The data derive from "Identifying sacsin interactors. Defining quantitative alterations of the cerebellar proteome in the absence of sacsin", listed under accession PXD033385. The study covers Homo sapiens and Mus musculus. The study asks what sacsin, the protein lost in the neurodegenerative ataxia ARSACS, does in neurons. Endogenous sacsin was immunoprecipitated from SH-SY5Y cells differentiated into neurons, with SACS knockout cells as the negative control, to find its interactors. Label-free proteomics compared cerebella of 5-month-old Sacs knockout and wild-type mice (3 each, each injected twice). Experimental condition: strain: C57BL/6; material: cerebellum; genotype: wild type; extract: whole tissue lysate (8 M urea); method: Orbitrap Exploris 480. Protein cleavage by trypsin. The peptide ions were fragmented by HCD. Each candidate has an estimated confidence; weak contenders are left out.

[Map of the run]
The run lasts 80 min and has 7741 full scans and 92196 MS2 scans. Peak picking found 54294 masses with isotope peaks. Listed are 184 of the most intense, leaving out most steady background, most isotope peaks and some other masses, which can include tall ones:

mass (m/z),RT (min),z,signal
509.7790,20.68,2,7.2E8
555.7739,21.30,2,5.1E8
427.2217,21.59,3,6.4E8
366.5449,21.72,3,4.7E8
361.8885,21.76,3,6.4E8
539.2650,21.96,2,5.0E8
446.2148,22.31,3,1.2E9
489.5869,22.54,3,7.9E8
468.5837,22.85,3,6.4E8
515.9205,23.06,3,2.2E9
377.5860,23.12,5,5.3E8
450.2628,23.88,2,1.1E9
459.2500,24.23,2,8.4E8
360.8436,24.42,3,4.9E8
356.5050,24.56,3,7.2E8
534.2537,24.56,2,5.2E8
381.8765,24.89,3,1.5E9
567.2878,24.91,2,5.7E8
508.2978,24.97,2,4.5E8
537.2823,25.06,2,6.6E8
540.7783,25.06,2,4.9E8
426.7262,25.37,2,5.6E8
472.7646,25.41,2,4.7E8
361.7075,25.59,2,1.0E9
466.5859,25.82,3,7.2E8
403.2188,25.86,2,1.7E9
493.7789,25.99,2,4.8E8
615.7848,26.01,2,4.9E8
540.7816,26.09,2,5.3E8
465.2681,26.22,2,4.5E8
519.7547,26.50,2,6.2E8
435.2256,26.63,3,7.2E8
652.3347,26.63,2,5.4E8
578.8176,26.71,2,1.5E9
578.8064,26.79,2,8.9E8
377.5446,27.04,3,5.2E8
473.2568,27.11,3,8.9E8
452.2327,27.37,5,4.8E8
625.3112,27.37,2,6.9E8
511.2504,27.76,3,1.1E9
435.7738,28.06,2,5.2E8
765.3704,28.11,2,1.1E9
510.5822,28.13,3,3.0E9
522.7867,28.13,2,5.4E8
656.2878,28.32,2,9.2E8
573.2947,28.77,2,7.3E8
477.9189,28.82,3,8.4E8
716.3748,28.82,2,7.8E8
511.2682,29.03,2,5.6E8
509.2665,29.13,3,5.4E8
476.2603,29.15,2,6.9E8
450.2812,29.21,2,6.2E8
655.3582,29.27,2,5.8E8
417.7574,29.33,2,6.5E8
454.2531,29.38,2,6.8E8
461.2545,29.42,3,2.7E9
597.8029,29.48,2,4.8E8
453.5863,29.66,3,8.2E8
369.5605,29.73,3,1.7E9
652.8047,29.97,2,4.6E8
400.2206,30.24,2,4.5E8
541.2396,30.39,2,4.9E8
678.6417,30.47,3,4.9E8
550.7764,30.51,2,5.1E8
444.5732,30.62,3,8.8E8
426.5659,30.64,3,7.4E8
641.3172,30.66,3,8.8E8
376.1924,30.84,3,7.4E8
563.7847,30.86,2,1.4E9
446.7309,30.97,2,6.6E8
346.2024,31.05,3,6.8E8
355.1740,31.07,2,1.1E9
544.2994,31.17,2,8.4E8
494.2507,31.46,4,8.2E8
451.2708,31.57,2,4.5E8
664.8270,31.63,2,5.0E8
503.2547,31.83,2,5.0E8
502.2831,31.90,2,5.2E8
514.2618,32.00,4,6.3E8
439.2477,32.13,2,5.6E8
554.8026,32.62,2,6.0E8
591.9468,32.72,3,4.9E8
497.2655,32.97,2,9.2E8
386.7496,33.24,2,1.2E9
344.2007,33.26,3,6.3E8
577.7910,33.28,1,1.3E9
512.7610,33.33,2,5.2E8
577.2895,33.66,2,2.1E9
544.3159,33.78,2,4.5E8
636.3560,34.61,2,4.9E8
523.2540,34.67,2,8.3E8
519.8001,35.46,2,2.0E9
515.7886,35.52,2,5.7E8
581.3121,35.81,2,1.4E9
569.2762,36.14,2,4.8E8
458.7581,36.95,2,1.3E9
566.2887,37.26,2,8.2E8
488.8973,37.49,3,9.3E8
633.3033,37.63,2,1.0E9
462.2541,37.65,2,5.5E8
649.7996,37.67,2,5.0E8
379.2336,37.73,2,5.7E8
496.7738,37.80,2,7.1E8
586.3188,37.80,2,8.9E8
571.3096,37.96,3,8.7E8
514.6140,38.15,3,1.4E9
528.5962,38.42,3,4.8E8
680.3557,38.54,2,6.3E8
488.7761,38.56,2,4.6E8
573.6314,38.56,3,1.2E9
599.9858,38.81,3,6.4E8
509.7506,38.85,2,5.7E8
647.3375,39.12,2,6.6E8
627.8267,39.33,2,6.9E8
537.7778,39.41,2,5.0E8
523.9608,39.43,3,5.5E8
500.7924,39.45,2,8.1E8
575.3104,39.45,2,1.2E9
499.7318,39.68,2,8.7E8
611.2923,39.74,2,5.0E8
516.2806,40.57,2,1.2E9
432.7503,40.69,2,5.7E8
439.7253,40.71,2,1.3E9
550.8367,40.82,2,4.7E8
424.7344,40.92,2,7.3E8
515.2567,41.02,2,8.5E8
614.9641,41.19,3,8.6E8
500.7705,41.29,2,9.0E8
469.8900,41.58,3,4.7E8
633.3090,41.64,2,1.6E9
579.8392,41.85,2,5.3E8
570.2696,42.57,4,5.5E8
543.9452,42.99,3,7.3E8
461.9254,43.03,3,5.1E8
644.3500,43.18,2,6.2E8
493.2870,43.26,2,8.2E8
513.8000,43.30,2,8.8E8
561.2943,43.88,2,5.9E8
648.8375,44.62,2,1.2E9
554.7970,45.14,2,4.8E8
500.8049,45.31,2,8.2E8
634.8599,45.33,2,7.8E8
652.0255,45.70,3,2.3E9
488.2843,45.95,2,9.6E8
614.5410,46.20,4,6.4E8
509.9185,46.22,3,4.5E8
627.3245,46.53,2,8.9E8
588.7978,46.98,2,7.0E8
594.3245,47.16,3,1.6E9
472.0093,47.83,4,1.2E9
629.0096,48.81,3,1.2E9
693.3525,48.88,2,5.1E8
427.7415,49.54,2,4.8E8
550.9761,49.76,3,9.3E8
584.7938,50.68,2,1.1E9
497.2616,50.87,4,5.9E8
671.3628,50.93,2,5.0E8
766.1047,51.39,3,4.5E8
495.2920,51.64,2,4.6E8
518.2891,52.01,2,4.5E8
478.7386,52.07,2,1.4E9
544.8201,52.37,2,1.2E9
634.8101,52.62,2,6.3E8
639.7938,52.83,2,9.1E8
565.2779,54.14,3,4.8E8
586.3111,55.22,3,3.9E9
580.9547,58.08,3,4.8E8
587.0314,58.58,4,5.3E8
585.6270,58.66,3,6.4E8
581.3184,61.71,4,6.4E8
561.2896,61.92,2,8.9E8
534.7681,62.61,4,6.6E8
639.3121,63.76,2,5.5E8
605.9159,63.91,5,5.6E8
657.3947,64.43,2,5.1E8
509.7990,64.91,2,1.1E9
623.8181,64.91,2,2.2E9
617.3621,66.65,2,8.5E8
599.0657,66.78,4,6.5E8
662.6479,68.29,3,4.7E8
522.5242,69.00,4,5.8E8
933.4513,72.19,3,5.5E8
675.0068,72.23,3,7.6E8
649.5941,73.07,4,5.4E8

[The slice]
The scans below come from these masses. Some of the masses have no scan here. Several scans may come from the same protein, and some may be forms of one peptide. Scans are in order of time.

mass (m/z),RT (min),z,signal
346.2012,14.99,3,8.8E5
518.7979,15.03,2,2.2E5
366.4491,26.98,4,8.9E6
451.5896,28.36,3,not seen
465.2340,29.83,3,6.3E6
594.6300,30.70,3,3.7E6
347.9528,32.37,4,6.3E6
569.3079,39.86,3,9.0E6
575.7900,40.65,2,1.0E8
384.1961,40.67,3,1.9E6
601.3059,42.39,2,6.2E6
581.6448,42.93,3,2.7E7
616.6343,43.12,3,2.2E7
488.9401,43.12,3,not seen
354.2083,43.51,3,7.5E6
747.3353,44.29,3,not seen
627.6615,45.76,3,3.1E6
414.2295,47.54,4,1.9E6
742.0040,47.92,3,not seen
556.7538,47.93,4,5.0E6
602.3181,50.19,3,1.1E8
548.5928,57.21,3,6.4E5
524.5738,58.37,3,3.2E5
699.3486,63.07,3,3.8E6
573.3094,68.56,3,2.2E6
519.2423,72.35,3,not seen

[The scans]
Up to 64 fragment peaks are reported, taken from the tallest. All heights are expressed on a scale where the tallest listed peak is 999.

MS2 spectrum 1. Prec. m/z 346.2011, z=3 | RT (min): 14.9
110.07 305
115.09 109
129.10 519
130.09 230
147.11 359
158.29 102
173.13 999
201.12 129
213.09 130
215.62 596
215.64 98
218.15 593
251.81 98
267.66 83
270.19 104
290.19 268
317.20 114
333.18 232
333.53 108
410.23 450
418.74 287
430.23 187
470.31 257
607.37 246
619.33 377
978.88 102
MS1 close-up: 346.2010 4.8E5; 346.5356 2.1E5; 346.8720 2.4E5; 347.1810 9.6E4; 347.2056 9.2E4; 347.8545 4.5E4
Labelled peaks: y1 +K 147.11 | y2 +A 218.15 | y3 +D 333.18 | y4 +P 430.23 | y4++ 215.62 | y7++ +LRH 418.74 | b2 +SL 201.12 | b4 +LR 470.31 | b5 +H 607.37 | b7++ +PD 410.23 | y1-H2O 129.10 | y1-NH3 130.09 | a2 173.13 | int. PD 213.09 | immonium H 110.07
Peptide call: SLLRHPDAK 0.99
Protein: 2-oxoglutarate dehydrogenase-like, mitochondrial (Ogdhl, B2RXT3)

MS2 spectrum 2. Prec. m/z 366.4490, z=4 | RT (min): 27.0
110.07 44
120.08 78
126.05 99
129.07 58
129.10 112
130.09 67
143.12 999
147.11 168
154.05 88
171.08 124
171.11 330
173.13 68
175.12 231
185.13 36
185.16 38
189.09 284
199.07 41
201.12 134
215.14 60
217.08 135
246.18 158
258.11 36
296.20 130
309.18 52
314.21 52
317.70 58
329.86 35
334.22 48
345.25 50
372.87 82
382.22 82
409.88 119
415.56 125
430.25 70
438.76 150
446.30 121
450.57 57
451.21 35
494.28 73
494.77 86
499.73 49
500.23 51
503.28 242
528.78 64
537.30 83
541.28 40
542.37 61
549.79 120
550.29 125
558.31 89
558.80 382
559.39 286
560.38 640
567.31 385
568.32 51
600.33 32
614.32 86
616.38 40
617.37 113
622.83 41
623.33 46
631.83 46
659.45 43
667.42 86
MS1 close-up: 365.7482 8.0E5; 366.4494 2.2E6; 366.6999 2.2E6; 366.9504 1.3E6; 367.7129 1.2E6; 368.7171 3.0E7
Labelled peaks: y1 +R 175.12 | y4++ +FRR 317.70 | y5++ +E 382.22 | y6++ +L 438.76 | y7++ +E 503.28 | y8++ +Q 567.31 | y9++ +E 631.83 | y10+++ +S 450.57 | b2 +LS 201.12 | y4-NH3++ 309.18 | y6-NH3++ 430.25 | y7-H2O++ 494.28 | y7-NH3++ 494.77 | y8-H2O++ 558.31 | y8-NH3++ 558.80 | y9-H2O++ 622.83 | y9-NH3++ 623.33 | a2 173.13 | int. EQEL 500.23 | immonium F 120.08
Peptide call: LSEQELEFRRR 0.99
Protein: MICOS complex subunit Mic60 (Immt, Q8CAQ8)

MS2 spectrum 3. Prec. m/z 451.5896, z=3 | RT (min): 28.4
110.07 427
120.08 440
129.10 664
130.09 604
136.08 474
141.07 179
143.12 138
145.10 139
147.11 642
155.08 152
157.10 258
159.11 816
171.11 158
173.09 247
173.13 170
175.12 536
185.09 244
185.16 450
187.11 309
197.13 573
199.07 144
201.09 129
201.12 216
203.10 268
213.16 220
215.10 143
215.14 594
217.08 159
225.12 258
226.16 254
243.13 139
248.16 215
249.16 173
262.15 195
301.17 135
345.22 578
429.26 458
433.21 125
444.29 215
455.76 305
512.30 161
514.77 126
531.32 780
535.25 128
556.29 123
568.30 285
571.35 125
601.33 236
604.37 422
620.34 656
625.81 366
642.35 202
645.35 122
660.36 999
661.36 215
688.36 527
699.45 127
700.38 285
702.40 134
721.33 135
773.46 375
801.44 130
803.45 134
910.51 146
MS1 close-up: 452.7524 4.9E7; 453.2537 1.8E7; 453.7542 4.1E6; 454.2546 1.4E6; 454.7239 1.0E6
Labelled peaks: y1 +K 147.11 | y4 +VRE 531.32 | y5 +E 660.36 | y6 +L 773.46 | y7 +H 910.51 | y7++ 455.76 | y8++ +L 512.30 | y10++ +SE 620.34 | b2 +LS 201.12 | y1-H2O 129.10 | y1-NH3 130.09 | y5-H2O 642.35 | a2 173.13 | immonium H 110.07
Peptide call: LSELHLEVREK 0.99
Protein: Protein kinase C and casein kinase II substrate protein 3 (Pacsin3, Q99JB8)

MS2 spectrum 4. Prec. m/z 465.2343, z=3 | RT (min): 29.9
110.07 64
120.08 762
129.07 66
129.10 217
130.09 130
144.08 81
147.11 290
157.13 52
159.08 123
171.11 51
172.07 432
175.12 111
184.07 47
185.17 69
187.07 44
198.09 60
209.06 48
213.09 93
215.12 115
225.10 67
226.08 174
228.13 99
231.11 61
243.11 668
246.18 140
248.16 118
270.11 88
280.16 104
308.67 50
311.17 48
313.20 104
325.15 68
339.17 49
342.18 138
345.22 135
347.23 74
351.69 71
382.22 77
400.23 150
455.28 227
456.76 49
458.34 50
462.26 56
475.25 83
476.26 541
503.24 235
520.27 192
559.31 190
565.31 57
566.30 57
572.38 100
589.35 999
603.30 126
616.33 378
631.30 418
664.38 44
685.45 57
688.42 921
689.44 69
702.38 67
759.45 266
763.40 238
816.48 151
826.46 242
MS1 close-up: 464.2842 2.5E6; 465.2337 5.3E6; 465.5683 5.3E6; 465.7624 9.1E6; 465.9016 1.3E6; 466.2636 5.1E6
Labelled peaks: y1 +K 147.11 | y2 +T 248.16 | y3 +V 347.23 | y4 +E 476.26 | y5 +L 589.35 | y6 +V 688.42 | b2 +SA 159.08 | y1-H2O 129.10 | y1-NH3 130.09
Peptide call: SATM(+15.99)PSDVLEVTK 0.99
Protein: Eukaryotic initiation factor 4A-I (Eif4a1, P60843)
Apparently also in the isolation window: NGAVIMAVR (2+, m/z 465.76): b2 172.07 | y1 175.12 | b3 243.11 | b4 342.18 | y7 759.45 | y8 816.48

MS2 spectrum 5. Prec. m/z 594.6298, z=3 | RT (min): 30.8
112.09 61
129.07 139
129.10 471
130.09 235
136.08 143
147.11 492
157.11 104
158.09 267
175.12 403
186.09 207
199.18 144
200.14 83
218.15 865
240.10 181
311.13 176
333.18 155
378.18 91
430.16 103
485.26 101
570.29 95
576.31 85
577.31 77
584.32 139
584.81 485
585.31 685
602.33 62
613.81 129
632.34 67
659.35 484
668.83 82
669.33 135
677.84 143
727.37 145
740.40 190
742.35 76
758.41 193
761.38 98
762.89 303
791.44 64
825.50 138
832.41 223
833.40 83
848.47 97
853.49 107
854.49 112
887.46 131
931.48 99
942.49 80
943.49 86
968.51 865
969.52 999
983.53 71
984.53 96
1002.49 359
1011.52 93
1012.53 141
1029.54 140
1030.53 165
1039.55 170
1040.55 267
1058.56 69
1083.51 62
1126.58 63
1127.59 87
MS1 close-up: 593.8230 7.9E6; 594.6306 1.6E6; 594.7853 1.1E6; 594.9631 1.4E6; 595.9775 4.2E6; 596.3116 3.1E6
Labelled peaks: y1 +K 147.11 | y5 632.34 | y6 +E 761.38 | y7 +A 832.41 | y8 +V 931.48 | y10++ +HA 570.29 | y11++ +S 613.81 | y12++ +Q 677.84 | y13++ +V 727.37 | y14++ +A 762.89 | y1-H2O 129.10 | y1-NH3 130.09 | y12-H2O++ 668.83 | y12-NH3++ 669.33 | b2-H2O 240.10 | b3-H2O 311.13 | immonium R-NH3 112.09
Peptide call: EQAVQSHAVAEEEARK 0.98
Protein: MICOS complex subunit Mic60 (Immt, Q8CAQ8)

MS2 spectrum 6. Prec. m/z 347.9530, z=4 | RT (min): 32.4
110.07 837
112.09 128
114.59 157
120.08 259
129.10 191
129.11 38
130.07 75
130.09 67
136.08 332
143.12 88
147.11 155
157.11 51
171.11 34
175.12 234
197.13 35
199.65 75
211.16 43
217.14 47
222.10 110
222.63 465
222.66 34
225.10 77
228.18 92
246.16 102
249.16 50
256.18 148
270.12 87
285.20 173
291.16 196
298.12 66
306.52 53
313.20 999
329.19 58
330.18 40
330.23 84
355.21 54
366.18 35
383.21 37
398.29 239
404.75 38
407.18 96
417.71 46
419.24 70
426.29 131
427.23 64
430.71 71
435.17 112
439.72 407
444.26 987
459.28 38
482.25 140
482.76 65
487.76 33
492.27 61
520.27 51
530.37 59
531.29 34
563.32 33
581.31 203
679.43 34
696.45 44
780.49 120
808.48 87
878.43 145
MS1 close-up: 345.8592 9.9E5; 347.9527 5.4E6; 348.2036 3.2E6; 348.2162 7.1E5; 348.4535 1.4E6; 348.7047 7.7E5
Labelled peaks: y1 +R 175.12 | y2 +A 246.16 | y4 +PT 444.26 | y4++ 222.63 | y5 +H 581.31 | y5++ 291.16 | y8++ +IT(-18.01)W 482.25 | b2 +RV 256.18 | b3 +G 313.20 | b7 808.48 | b7++ 404.75 | y1-H2O 157.11 | y3-NH3 330.18 | y4-NH3 427.23 | b2-NH3++ 120.08 | b10-H2O++ 563.32 | a1 129.11 | a2 228.18 | a3 285.20 | a7 780.49 | int. GI-CO 143.12 | int. GI 171.11 | int. IT(-18.01) 197.13 | int. T(-18.01)W 270.12 | int. IT(-18.01)W 383.21 | int. T(-18.01)WH 407.18 | immonium H 110.07 | immonium R-NH3 112.09
Peptide call: RVGIIT(-18.01)WHPTAR 0.85; or something unlisted 0.15
Protein: Coronin-1B (Coro1b, Q9WUM3)

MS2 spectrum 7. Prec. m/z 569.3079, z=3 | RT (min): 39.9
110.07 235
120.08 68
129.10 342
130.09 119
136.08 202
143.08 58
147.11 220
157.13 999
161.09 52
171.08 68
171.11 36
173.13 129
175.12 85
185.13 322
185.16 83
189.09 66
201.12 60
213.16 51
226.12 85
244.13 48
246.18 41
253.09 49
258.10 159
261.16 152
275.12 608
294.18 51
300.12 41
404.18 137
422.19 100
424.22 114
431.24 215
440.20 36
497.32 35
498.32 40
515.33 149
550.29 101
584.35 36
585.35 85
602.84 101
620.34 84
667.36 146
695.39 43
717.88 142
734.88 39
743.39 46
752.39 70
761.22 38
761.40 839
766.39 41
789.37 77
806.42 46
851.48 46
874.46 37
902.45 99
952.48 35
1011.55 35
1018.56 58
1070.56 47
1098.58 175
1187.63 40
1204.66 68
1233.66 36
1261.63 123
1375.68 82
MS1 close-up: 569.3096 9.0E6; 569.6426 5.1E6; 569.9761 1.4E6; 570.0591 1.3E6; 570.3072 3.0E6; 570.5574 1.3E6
Labelled peaks: y1 +K 147.11 | y2 +N 261.16 | y3 +Y 424.22 | y5 +PV 620.34 | y8 +ERL 1018.56 | y10 +SV 1204.66 | y10++ 602.84 | y11++ +E 667.36 | y12++ +T 717.88 | y13++ +S 761.40 | b2 +AL 185.13 | y1-H2O 129.10 | y1-NH3 130.09 | y2-NH3 244.13 | y10-NH3 1187.63 | y13-H2O++ 752.39 | a2 157.13 | int. ST-CO 161.09 | int. ST-H2O 171.08 | int. LS-CO 173.13 | int. ST 189.09 | int. LS 201.12 | immonium Y 136.08
Peptide call: ALSTESVERLPVYNK 0.98
Protein: [Pyruvate dehydrogenase (acetyl-transferring)] kinase isozyme 1, mitochondrial (Pdk1, Q8BFP9)

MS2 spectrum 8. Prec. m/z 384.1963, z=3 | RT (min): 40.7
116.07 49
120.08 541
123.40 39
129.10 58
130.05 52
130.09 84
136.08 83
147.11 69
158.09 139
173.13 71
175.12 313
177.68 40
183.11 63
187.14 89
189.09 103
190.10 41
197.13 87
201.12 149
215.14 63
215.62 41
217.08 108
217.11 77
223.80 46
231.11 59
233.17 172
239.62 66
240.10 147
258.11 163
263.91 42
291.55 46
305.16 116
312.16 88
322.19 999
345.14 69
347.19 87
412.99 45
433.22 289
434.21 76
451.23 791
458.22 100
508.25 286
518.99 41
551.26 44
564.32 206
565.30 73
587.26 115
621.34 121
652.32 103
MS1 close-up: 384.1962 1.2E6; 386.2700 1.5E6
Labelled peaks: y1 +R 175.12 | y2 +F 322.19 | y3 +E 451.23 | y4 +L 564.32 | b2 +LS 201.12 | b4 +EQ 458.22 | b5 +E 587.26 | y1-NH3 158.09 | y2-NH3 305.16 | y3-H2O 433.22 | y3-H2O++ 217.11 | b2-H2O 183.11 | b3-H2O 312.16 | a2 173.13 | int. SE-CO 189.09 | int. SE 217.08 | int. EQ-H2O 240.10 | int. EQ 258.11 | int. SEQ 345.14 | immonium F 120.08
Peptide call: LSEQELEFR 0.99
Protein: MICOS complex subunit Mic60 (Immt, Q8CAQ8)

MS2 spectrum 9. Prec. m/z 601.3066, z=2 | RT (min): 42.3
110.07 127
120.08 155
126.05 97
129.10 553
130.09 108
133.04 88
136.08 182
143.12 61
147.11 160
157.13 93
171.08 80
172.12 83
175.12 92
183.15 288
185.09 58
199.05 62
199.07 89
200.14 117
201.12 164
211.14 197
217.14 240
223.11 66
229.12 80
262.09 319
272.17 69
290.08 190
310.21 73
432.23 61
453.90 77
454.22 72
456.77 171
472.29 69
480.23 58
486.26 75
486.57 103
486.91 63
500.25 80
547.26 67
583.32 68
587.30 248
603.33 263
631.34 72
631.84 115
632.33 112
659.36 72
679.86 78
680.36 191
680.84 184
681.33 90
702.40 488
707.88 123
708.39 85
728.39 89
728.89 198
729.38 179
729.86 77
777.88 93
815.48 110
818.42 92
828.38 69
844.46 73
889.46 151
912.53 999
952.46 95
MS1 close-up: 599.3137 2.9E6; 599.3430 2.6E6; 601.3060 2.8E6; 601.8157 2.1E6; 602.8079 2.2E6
Labelled peaks: y1 +R 175.12 | y2 +P 272.17 | y4 +TV 472.29 | y5 +M 603.33 | y6 +V 702.40 | y7 +I 815.48 | y8 +P 912.53 | y8++ 456.77 | b2 +C(+57.02)E 290.08 | a1 133.04 | a2 262.09 | int. PIV 310.21
Peptide call: C(+57.02)EPIVMTVPR 0.99
Protein: Coronin-1B (Coro1b, Q9WUM3)

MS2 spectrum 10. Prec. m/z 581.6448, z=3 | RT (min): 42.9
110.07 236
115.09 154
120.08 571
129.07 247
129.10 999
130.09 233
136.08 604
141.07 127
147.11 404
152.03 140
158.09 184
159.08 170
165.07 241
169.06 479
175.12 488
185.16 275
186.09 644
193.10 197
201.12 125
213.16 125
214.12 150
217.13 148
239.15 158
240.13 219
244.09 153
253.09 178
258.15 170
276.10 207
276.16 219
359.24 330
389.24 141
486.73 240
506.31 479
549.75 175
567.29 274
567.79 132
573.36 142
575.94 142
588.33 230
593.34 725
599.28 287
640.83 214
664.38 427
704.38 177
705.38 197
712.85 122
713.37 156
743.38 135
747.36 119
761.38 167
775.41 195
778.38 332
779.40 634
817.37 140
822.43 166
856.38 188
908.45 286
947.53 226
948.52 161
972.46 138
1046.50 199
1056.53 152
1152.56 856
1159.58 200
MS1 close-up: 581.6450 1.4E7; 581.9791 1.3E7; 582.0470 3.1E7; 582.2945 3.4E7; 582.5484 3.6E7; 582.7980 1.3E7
Labelled peaks: y1 +K 147.11 | y2 +E 276.16 | y3 +I 389.24 | y5 +AL 573.36 | y9 1046.50 | y10 +L 1159.58 | y14++ 822.43 | b2 +VN 214.12 | y1-H2O 129.10 | y1-NH3 130.09 | y2-H2O 258.15 | b10-H2O 1152.56
Peptide call: VNELKLDDNEALIEK 0.99
Protein: Signal recognition particle subunit SRP54 (Srp54, P14576)
Apparently also in the isolation window: GQM(+15.99)QKPFEDASFALR (3+, m/z 580.95): y1 175.12 | b2 186.09 | y3 359.24 | y4 506.31 | y5 593.34 | y6 664.38 | y7 779.40 | y8 908.45

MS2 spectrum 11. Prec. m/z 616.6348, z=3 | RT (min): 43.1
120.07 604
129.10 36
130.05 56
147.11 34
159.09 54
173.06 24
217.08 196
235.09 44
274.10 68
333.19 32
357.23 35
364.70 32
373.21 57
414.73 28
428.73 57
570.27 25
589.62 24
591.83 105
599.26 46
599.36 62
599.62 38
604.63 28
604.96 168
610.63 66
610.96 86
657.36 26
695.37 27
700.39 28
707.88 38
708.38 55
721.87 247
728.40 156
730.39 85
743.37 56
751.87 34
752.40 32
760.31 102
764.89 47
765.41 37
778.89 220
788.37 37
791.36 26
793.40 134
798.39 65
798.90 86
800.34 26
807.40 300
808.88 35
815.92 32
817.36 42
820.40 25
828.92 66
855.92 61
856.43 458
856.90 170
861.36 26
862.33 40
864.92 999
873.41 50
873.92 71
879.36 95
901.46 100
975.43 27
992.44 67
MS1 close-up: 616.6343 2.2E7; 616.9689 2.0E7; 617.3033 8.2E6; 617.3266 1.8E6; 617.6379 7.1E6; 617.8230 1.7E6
Labelled peaks: y1 +T 120.07 | y2 +D 235.09 | y8 879.36 | y9 +L 992.44 | b3 +ISR 357.23 | b6 +LEE 728.40 | b6++ 364.70 | b7++ +Q 428.73 | b10++ +LGR 591.83 | b11++ +M 657.36 | b12++ +E 721.87 | b13++ +N 778.89 | b14++ +G 807.40 | b15++ +D 864.92 | y2-H2O 217.08 | y3-H2O 274.10 | y8-H2O 861.36 | y8-NH3 862.33 | y9-NH3 975.43 | b14-H2O++ 798.39 | b14-NH3++ 798.90 | b15-H2O++ 855.92 | p-H2O+++ 610.63 | p-NH3+++ 610.96 | int. GD 173.06
Peptide call: ISRLEEQLGRMENGDT 0.99
Protein: Coronin-1B (Coro1b, Q9WUM3)

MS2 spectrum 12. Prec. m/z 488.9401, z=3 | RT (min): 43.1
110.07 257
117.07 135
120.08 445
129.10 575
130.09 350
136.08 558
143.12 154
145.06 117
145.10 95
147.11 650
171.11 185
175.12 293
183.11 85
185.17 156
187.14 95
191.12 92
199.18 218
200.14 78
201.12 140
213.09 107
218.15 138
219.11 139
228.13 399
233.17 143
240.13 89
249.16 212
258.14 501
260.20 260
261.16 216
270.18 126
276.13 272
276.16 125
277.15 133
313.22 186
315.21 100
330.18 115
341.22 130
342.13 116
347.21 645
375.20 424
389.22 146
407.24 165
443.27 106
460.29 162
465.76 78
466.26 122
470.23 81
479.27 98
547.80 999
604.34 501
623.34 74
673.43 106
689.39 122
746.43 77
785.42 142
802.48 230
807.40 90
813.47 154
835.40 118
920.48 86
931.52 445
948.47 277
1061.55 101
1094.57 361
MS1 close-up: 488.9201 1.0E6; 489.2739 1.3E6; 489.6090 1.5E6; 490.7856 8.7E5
Labelled peaks: y1 +K 147.11 | y2 +L 260.20 | y6 673.43 | y7 +E 802.48 | y8 +E 931.52 | y8++ 466.26 | y9++ +Y 547.80 | y10++ +I 604.34 | y12++ +GL 689.39 | b2 +SG 145.06 | b3 +L 258.14 | y1-H2O 129.10 | y1-NH3 130.09 | b3-H2O 240.13 | a2 117.07 | int. GVL 270.18 | immonium Y 136.08
Peptide call: SGLIYEETRGVLK 0.99
Protein: Histone H4 (H4c1, P62806)

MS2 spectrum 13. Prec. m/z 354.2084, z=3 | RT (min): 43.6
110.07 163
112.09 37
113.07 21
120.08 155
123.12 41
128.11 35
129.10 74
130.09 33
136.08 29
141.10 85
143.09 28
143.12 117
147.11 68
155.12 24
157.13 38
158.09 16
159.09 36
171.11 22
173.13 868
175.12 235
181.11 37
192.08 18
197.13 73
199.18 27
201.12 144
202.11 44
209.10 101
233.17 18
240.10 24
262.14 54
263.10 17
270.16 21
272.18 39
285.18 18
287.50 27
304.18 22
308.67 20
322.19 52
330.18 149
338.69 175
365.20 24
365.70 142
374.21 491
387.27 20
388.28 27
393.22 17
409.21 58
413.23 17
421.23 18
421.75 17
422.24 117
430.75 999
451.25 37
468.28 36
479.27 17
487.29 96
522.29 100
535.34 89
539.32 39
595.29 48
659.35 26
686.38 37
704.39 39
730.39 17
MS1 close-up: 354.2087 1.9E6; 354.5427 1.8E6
Labelled peaks: y1 +R 175.12 | y3 +HR 468.28 | y4 +A 539.32 | y4++ 270.16 | y5++ +H 338.69 | y6++ +A 374.21 | y7++ +I 430.75 | y7+++ 287.50 | y8++ +L 487.29 | b2 +SL 201.12 | y1-NH3 158.09 | y3-NH3 451.25 | y4-NH3 522.29 | y5-NH3 659.35 | y5-NH3++ 330.18 | y7-NH3++ 422.24 | a2 173.13 | int. AH-CO 181.11 | int. AH 209.10 | int. IAH 322.19 | int. AHR 365.20 | int. IAHA 393.22 | immonium H 110.07 | immonium R-NH3 112.09
Peptide call: SLIAHAHRR 0.99
Protein: MICOS complex subunit Mic60 (Immt, Q8CAQ8)

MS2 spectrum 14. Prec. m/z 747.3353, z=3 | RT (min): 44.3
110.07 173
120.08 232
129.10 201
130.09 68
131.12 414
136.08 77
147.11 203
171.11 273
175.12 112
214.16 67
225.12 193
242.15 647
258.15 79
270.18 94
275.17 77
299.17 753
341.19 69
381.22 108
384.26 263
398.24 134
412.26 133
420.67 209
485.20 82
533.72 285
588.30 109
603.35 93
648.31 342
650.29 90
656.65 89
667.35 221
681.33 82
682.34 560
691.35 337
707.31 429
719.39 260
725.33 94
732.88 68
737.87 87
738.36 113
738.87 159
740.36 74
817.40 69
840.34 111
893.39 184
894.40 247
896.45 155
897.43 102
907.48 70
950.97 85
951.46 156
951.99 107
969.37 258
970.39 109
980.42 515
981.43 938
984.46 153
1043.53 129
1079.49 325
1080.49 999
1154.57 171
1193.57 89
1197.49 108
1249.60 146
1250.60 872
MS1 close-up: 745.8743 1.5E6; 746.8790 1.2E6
Labelled peaks: y1 +K 147.11 | y5 667.35 | y7 +TQ 896.45 | y8 +F 1043.53 | b6 725.33 | b7 +D 840.34 | b7++ 420.67 | b8 +E 969.37 | b8++ 485.20 | b9++ +P 533.72 | b10 +M 1197.49 | y1-H2O 129.10 | y1-NH3 130.09 | y5-CH4SO 603.35 | b6-H2O 707.31 | immonium H 110.07 | immonium F 120.08 | immonium Y 136.08
Peptide call: RGHNEMDEPMFTQPLM(+15.99)YK 0.90
Protein: 2-oxoglutarate dehydrogenase-like, mitochondrial (Ogdhl, B2RXT3)

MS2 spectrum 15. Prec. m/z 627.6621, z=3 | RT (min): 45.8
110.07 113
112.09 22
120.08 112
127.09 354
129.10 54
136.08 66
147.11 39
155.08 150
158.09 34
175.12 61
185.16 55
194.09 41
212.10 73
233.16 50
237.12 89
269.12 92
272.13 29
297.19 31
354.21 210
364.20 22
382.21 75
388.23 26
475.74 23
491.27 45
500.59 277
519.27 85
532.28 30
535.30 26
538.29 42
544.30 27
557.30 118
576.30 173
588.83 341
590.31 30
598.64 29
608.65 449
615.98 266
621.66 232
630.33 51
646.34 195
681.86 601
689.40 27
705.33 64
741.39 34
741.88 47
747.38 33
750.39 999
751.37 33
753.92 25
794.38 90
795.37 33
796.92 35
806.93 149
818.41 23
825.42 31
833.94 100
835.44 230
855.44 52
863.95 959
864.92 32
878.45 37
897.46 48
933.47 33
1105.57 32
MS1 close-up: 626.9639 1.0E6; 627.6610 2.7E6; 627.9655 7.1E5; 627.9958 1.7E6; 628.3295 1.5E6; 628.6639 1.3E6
Labelled peaks: y1 +R 175.12 | y4 +VGG 388.23 | y5 +F 535.30 | y8 +GDS 794.38 | y9++ +R 475.74 | y10++ +L 532.28 | y11++ +L 588.83 | y12++ +D 646.34 | y13++ +A 681.86 | y14++ +H 750.39 | y15++ +L 806.93 | y16++ +G 835.44 | y16+++ 557.30 | y17++ +G 863.95 | y17+++ 576.30 | y18+++ +P 608.65 | b2 +GP 155.08 | b3 +G 212.10 | b4 +G 269.12 | b5 +L 382.21 | b6 +H 519.27 | b7 +A 590.31 | b8 +D 705.33 | b9 +L 818.41 | b11++ +LR 544.30 | b13++ +GD 630.33 | b15++ +SF 747.38 | b16++ +V 796.92 | b17++ +G 825.42 | y1-NH3 158.09 | y3-NH3 272.13 | y14-NH3++ 741.88 | y17-NH3++ 855.44 | b3-H2O 194.09 | b5-H2O 364.20 | a2 127.09 | a5 354.21 | a6 491.27 | p-H2O+++ 621.66 | immonium H 110.07 | immonium R-NH3 112.09 | immonium F 120.08
Peptide call: GPGGLHADLLRGDSFVGGR 0.99
Protein: Succinate-semialdehyde dehydrogenase, mitochondrial (Aldh5a1, Q8BWF0)

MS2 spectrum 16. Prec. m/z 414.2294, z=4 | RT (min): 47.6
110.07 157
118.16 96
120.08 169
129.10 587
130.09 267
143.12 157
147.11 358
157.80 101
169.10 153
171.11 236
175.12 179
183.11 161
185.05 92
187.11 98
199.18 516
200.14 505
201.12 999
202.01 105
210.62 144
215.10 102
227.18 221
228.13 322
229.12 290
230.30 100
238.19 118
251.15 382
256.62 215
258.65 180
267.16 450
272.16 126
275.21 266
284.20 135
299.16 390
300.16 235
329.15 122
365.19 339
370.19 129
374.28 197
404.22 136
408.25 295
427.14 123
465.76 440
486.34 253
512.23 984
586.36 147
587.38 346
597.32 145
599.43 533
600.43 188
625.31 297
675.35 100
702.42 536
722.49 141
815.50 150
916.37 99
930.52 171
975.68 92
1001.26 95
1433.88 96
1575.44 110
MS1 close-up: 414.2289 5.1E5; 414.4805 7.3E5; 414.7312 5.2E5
Labelled peaks: y1 +K 147.11 | y2 +K 275.21 | y3 +V 374.28 | y5 +NV 587.38 | y6 +D 702.42 | y7 +L 815.50 | y7++ 408.25 | y8 +D 930.52 | y8++ 465.76 | b2 +LH 251.15 | b3 +N 365.19 | b4 +M(+15.99) 512.23 | b4++ 256.62 | b5 +I 625.31 | y1-H2O 129.10 | y1-NH3 130.09 | a5 597.32 | int. DNV 329.15 | immonium H 110.07
Peptide call: LHNM(+15.99)IVDLDNVVKK 0.99
Protein: MICOS complex subunit Mic60 (Immt, Q8CAQ8)

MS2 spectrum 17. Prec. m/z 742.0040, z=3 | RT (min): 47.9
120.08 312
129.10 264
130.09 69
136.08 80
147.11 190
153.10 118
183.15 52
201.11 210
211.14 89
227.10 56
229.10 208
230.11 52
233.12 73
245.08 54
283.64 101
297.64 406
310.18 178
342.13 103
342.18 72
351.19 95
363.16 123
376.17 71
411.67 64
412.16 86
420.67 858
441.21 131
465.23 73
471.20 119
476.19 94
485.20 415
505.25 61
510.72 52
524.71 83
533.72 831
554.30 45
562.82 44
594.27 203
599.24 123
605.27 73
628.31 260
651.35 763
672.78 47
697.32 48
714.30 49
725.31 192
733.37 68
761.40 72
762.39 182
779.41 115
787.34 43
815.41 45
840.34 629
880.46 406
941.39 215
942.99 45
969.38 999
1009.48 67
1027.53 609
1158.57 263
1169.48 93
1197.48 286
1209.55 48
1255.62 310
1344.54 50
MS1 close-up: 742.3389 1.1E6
Relative to scan 14, the neutral mass is about 15.99 Da lighter. Shared peaks include that scan's b6, b7, b7++, b8, b8++, b9++, b10 and y1. Shifted by that mass: that scan's y5 to 651.35, y7 to 880.46, y8 to 1027.53.
Labelled peaks: y1 +K 147.11 | y2 +Y 310.18 | y3 +M 441.21 | y4 +L 554.30 | y5 +P 651.35 | y6 +Q 779.41 | y7 +T 880.46 | y8 +F 1027.53 | y9 +M 1158.57 | y10 +P 1255.62 | y10++ 628.31 | b3 +RGH 351.19 | b4 +N 465.23 | b4++ 233.12 | b5 +E 594.27 | b5++ 297.64 | b6 +M 725.31 | b6++ 363.16 | b7 +D 840.34 | b7++ 420.67 | b8 +E 969.38 | b8++ 485.20 | b9++ +P 533.72 | b10 +M 1197.48 | b10++ 599.24 | b11 +F 1344.54 | b11++ 672.78 | y1-H2O 129.10 | y1-NH3 130.09 | y6-NH3 762.39 | b7-H2O++ 411.67 | b7-NH3++ 412.16 | b8-H2O++ 476.19 | b9-H2O++ 524.71 | a6 697.32 | a8 941.39 | a10 1169.48 | int. PL-CO 183.15 | int. PM-CO 201.11 | int. PL 211.14 | int. EP 227.10 | int. PM 229.10 | int. TQ 230.11 | int. DE 245.08 | int. DEP 342.13 | int. PLM 342.18 | int. PMF 376.17 | int. PMFTQ 605.27 | immonium F 120.08 | immonium Y 136.08
Peptide call: RGHNEMDEPMFTQPLMYK 0.99
Protein: 2-oxoglutarate dehydrogenase-like, mitochondrial (Ogdhl, B2RXT3)

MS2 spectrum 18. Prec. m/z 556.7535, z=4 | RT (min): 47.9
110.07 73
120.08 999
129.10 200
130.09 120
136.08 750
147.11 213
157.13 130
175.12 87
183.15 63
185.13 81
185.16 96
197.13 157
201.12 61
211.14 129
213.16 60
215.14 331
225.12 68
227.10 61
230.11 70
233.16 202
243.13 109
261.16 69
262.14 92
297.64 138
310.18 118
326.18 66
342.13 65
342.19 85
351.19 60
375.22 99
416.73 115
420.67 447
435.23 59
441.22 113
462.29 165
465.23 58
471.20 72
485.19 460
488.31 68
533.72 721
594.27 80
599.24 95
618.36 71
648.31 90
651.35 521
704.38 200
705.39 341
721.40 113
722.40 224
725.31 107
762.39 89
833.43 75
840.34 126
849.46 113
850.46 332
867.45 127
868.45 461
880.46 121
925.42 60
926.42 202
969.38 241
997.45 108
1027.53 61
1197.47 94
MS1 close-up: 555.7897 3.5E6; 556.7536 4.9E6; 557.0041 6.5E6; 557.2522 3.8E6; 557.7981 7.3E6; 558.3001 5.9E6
The same neutral mass as scan 17, in a different charge state and at about the same time. Recurring here: scan 17's b10, b10++, y1, y2, y3, y5, y7 and y8.
Labelled peaks: y1 +K 147.11 | y2 +Y 310.18 | y3 +M 441.22 | y5 +PL 651.35 | y5++ 326.18 | y7 +TQ 880.46 | y8 +F 1027.53 | b3 +RGH 351.19 | b4 +N 465.23 | b5 +E 594.27 | b5++ 297.64 | b6 +M 725.31 | b7 +D 840.34 | b7++ 420.67 | b8 +E 969.38 | b8++ 485.19 | b9++ +P 533.72 | b10 +M 1197.47 | b10++ 599.24 | y1-H2O 129.10 | y1-NH3 130.09 | y6-NH3 762.39 | int. PL-CO 183.15 | int. PL 211.14 | int. EP 227.10 | int. TQ 230.11 | int. DEP 342.13 | int. PLM 342.19 | immonium H 110.07 | immonium F 120.08 | immonium Y 136.08
Peptide call: RGHNEMDEPMFTQPLMYK 0.99
Protein: 2-oxoglutarate dehydrogenase-like, mitochondrial (Ogdhl, B2RXT3)

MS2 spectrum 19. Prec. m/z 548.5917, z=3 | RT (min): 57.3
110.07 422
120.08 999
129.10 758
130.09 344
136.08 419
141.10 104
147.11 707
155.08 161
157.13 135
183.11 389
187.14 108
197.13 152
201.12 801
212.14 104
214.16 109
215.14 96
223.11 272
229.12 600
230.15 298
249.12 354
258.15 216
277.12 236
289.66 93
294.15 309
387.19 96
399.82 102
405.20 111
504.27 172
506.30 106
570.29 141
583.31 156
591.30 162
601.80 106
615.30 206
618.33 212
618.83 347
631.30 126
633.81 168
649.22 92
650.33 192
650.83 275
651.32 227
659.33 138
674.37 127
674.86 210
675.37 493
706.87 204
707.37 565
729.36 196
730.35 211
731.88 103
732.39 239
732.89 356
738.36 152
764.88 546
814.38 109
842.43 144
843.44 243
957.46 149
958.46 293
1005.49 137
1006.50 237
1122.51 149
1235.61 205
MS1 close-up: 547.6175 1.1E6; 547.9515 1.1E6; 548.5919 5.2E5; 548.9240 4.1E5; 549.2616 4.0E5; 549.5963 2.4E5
Labelled peaks: y1 +K 147.11 | y3 +EE 405.20 | y4 +V 504.27 | y5 +S 591.30 | y6 +F 738.36 | y11++ 633.81 | b2 +FE 277.12 | b6 631.30 | y1-H2O 129.10 | y1-NH3 130.09 | y2-H2O 258.15 | y3-H2O 387.19 | y11-CH4SO++ 601.80 | b10-H2O 1122.51 | a2 249.12 | immonium F 120.08
Peptide call: FETPGVM(+15.99)QFSVEEK 0.99
Protein: 2-oxoglutarate dehydrogenase-like, mitochondrial (Ogdhl, B2RXT3)

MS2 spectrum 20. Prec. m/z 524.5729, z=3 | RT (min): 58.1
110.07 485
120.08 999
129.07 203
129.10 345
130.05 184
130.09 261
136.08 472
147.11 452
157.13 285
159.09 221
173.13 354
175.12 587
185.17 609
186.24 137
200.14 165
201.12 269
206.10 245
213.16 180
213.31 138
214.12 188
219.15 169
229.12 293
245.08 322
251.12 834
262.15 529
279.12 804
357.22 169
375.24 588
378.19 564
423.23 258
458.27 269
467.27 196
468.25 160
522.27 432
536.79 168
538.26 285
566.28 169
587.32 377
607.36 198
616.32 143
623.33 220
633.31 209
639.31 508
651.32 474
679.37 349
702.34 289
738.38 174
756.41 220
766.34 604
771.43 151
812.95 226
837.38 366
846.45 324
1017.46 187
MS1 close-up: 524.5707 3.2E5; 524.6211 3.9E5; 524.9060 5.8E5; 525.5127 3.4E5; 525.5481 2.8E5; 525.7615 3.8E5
Labelled peaks: y1 +R 175.12 | y2 +S 262.15 | y3 +L 375.24 | y4 +M(+15.99) 522.27 | y5 +E 651.32 | y6 +D 766.34 | y7 +A 837.38 | b2 +MF 279.12 | b3 +V 378.19 | y3-H2O 357.22 | y4-CH4SO 458.27 | y5-CH4SO 587.32 | y5-H2O 633.31 | a2 251.12 | immonium F 120.08
Peptide call: MFVLDEADEM(+15.99)LSR 0.99
Protein: Eukaryotic initiation factor 4A-I (Eif4a1, P60843) (or a close relative)
Apparently also in the isolation window: VSHLLGINVTDFTR (3+, m/z 524.62): y4 538.26 | b6 607.36 | y5 639.31 | y6 738.38

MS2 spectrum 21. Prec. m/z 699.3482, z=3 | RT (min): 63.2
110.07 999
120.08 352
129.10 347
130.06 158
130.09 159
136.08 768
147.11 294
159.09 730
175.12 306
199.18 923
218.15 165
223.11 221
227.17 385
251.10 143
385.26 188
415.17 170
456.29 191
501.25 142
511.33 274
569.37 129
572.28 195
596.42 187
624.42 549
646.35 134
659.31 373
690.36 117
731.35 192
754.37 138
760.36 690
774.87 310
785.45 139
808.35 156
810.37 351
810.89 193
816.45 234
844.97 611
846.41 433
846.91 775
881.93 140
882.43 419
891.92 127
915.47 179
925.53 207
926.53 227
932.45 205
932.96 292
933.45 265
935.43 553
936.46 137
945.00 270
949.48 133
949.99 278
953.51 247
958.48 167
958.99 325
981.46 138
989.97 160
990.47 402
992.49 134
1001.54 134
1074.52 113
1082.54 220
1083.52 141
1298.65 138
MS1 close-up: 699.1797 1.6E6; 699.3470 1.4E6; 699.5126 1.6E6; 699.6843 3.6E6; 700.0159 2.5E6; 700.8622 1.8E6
Labelled peaks: y1 +K 147.11 | y2 +A 218.15 | y8 816.45 | y9 +H 953.51 | y10 +E 1082.54 | y12 +CI 1298.65 | y13++ +Y 731.35 | y14++ +S 774.87 | y16++ +YA 891.92 | y17++ +S 935.43 | b2 +LL 227.17 | y1-H2O 129.10 | y1-NH3 130.09 | a2 199.18 | immonium H 110.07 | immonium Y 136.08
Peptide call: LLSYASYCIEHGDLELAAK 0.99
Protein: MICOS complex subunit Mic60 (Immt, Q8CAQ8)

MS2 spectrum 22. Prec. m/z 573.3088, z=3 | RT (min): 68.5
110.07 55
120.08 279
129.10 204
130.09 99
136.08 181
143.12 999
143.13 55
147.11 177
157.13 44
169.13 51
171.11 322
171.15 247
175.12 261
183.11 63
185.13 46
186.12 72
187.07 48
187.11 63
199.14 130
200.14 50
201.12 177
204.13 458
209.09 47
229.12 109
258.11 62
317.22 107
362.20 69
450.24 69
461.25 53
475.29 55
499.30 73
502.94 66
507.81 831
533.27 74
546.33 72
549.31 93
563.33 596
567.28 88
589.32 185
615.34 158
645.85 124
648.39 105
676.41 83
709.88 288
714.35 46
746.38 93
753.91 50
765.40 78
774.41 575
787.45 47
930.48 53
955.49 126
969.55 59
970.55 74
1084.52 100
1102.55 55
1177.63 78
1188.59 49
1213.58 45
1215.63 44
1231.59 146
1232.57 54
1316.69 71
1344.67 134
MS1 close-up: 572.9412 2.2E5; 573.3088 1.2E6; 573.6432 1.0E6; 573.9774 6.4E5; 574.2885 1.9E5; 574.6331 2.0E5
Labelled peaks: y1 +K 147.11 | y2 +G 204.13 | y3 +I 317.22 | y10++ 589.32 | y13++ +GAI 709.88 | y14++ +E 774.41 | b2 +AV 171.11 | y1-H2O 129.10 | y1-NH3 130.09 | y2-H2O 186.12 | y2-NH3 187.11 | y14-H2O++ 765.40 | a2 143.12 | int. AI-CO 157.13 | int. AI 185.13 | int. VE-CO 201.12 | int. VE 229.12 | int. EGA 258.11 | immonium F 120.08
Peptide call: AVEGAIAERIDEFIGK 0.90
Protein: Zinc finger protein ZPR1 (Zpr1, Q62384)

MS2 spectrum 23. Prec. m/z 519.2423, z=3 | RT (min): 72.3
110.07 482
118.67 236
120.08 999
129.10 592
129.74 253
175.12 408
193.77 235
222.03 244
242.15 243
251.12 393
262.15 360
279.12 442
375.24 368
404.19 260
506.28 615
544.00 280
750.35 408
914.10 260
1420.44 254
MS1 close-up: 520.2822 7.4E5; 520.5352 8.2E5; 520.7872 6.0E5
Compared with scan 20, this peptide measures about 15.99 Da lighter. Recurring here: that scan's b2, y1, y2 and y3. Shifted by that mass: that scan's y4 to 506.28, y6 to 750.35.
Labelled peaks: y1 +R 175.12 | y2 +S 262.15 | y3 +L 375.24 | y4 +M 506.28 | y6 +DE 750.35 | b2 +MF 279.12 | a2 251.12 | immonium F 120.08
Peptide call: MFVLDEADEMLSR 0.99
Protein: Eukaryotic initiation factor 4A-I (Eif4a1, P60843) (or a close relative)

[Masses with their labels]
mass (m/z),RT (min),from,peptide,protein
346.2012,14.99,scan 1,SLLRHPDAK,Ogdhl
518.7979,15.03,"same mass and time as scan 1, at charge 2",SLLRHPDAK,Ogdhl
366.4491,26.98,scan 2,LSEQELEFRRR,Immt
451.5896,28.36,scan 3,LSELHLEVREK,Pacsin3
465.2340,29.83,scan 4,SATM(+15.99)PSDVLEVTK,Eif4a1
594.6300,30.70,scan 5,EQAVQSHAVAEEEARK,Immt
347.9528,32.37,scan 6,RVGIIT(-18.01)WHPTAR,Coro1b
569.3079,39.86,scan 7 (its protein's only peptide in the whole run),ALSTESVERLPVYNK,Pdk1 (rests on one peptide)
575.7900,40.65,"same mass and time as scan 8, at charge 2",LSEQELEFR,Immt
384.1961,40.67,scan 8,LSEQELEFR,Immt
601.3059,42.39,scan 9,C(+57.02)EPIVMTVPR,Coro1b
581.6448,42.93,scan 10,VNELKLDDNEALIEK,Srp54
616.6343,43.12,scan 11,ISRLEEQLGRMENGDT,Coro1b
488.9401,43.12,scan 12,SGLIYEETRGVLK,H4c1
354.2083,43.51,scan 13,SLIAHAHRR,Immt
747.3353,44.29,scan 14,RGHNEMDEPMFTQPLM(+15.99)YK,Ogdhl
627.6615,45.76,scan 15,GPGGLHADLLRGDSFVGGR,Aldh5a1
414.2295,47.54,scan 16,LHNM(+15.99)IVDLDNVVKK,Immt
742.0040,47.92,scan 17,RGHNEMDEPMFTQPLMYK,Ogdhl
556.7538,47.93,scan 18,RGHNEMDEPMFTQPLMYK,Ogdhl
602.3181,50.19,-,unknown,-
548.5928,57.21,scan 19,FETPGVM(+15.99)QFSVEEK,Ogdhl
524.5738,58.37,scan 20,MFVLDEADEM(+15.99)LSR,Eif4a1 (or a close relative)
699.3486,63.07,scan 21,LLSYASYCIEHGDLELAAK,Immt
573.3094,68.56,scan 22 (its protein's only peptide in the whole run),AVEGAIAERIDEFIGK,Zpr1 (rests on one peptide)
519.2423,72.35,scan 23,MFVLDEADEMLSR,Eif4a1 (or a close relative)

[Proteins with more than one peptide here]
- Scans 1, 14, 17, 18 and 19: 3 peptides of 2-oxoglutarate dehydrogenase-like, mitochondrial (Ogdhl, B2RXT3). These scans cover residues 225-238, 498-515 and 847-855 of its 1010 residues.
- Scans 2, 5, 8, 13, 16 and 21: 6 peptides of MICOS complex subunit Mic60 (Immt, Q8CAQ8). These scans cover residues 330-343, 402-410, 516-526, 549-564 and 689-707 of its 757 residues.
- Scans 4, 20 and 23: 2 peptides of Eukaryotic initiation factor 4A-I (Eif4a1, P60843). These scans cover residues 178-190 and 213-225 of its 406 residues. 1 of the peptides could also come from a close relative.
- Scans 6, 9 and 11: 3 peptides of Coronin-1B (Coro1b, Q9WUM3). These scans cover residues 134-145, 345-354 and 469-484 of its 484 residues.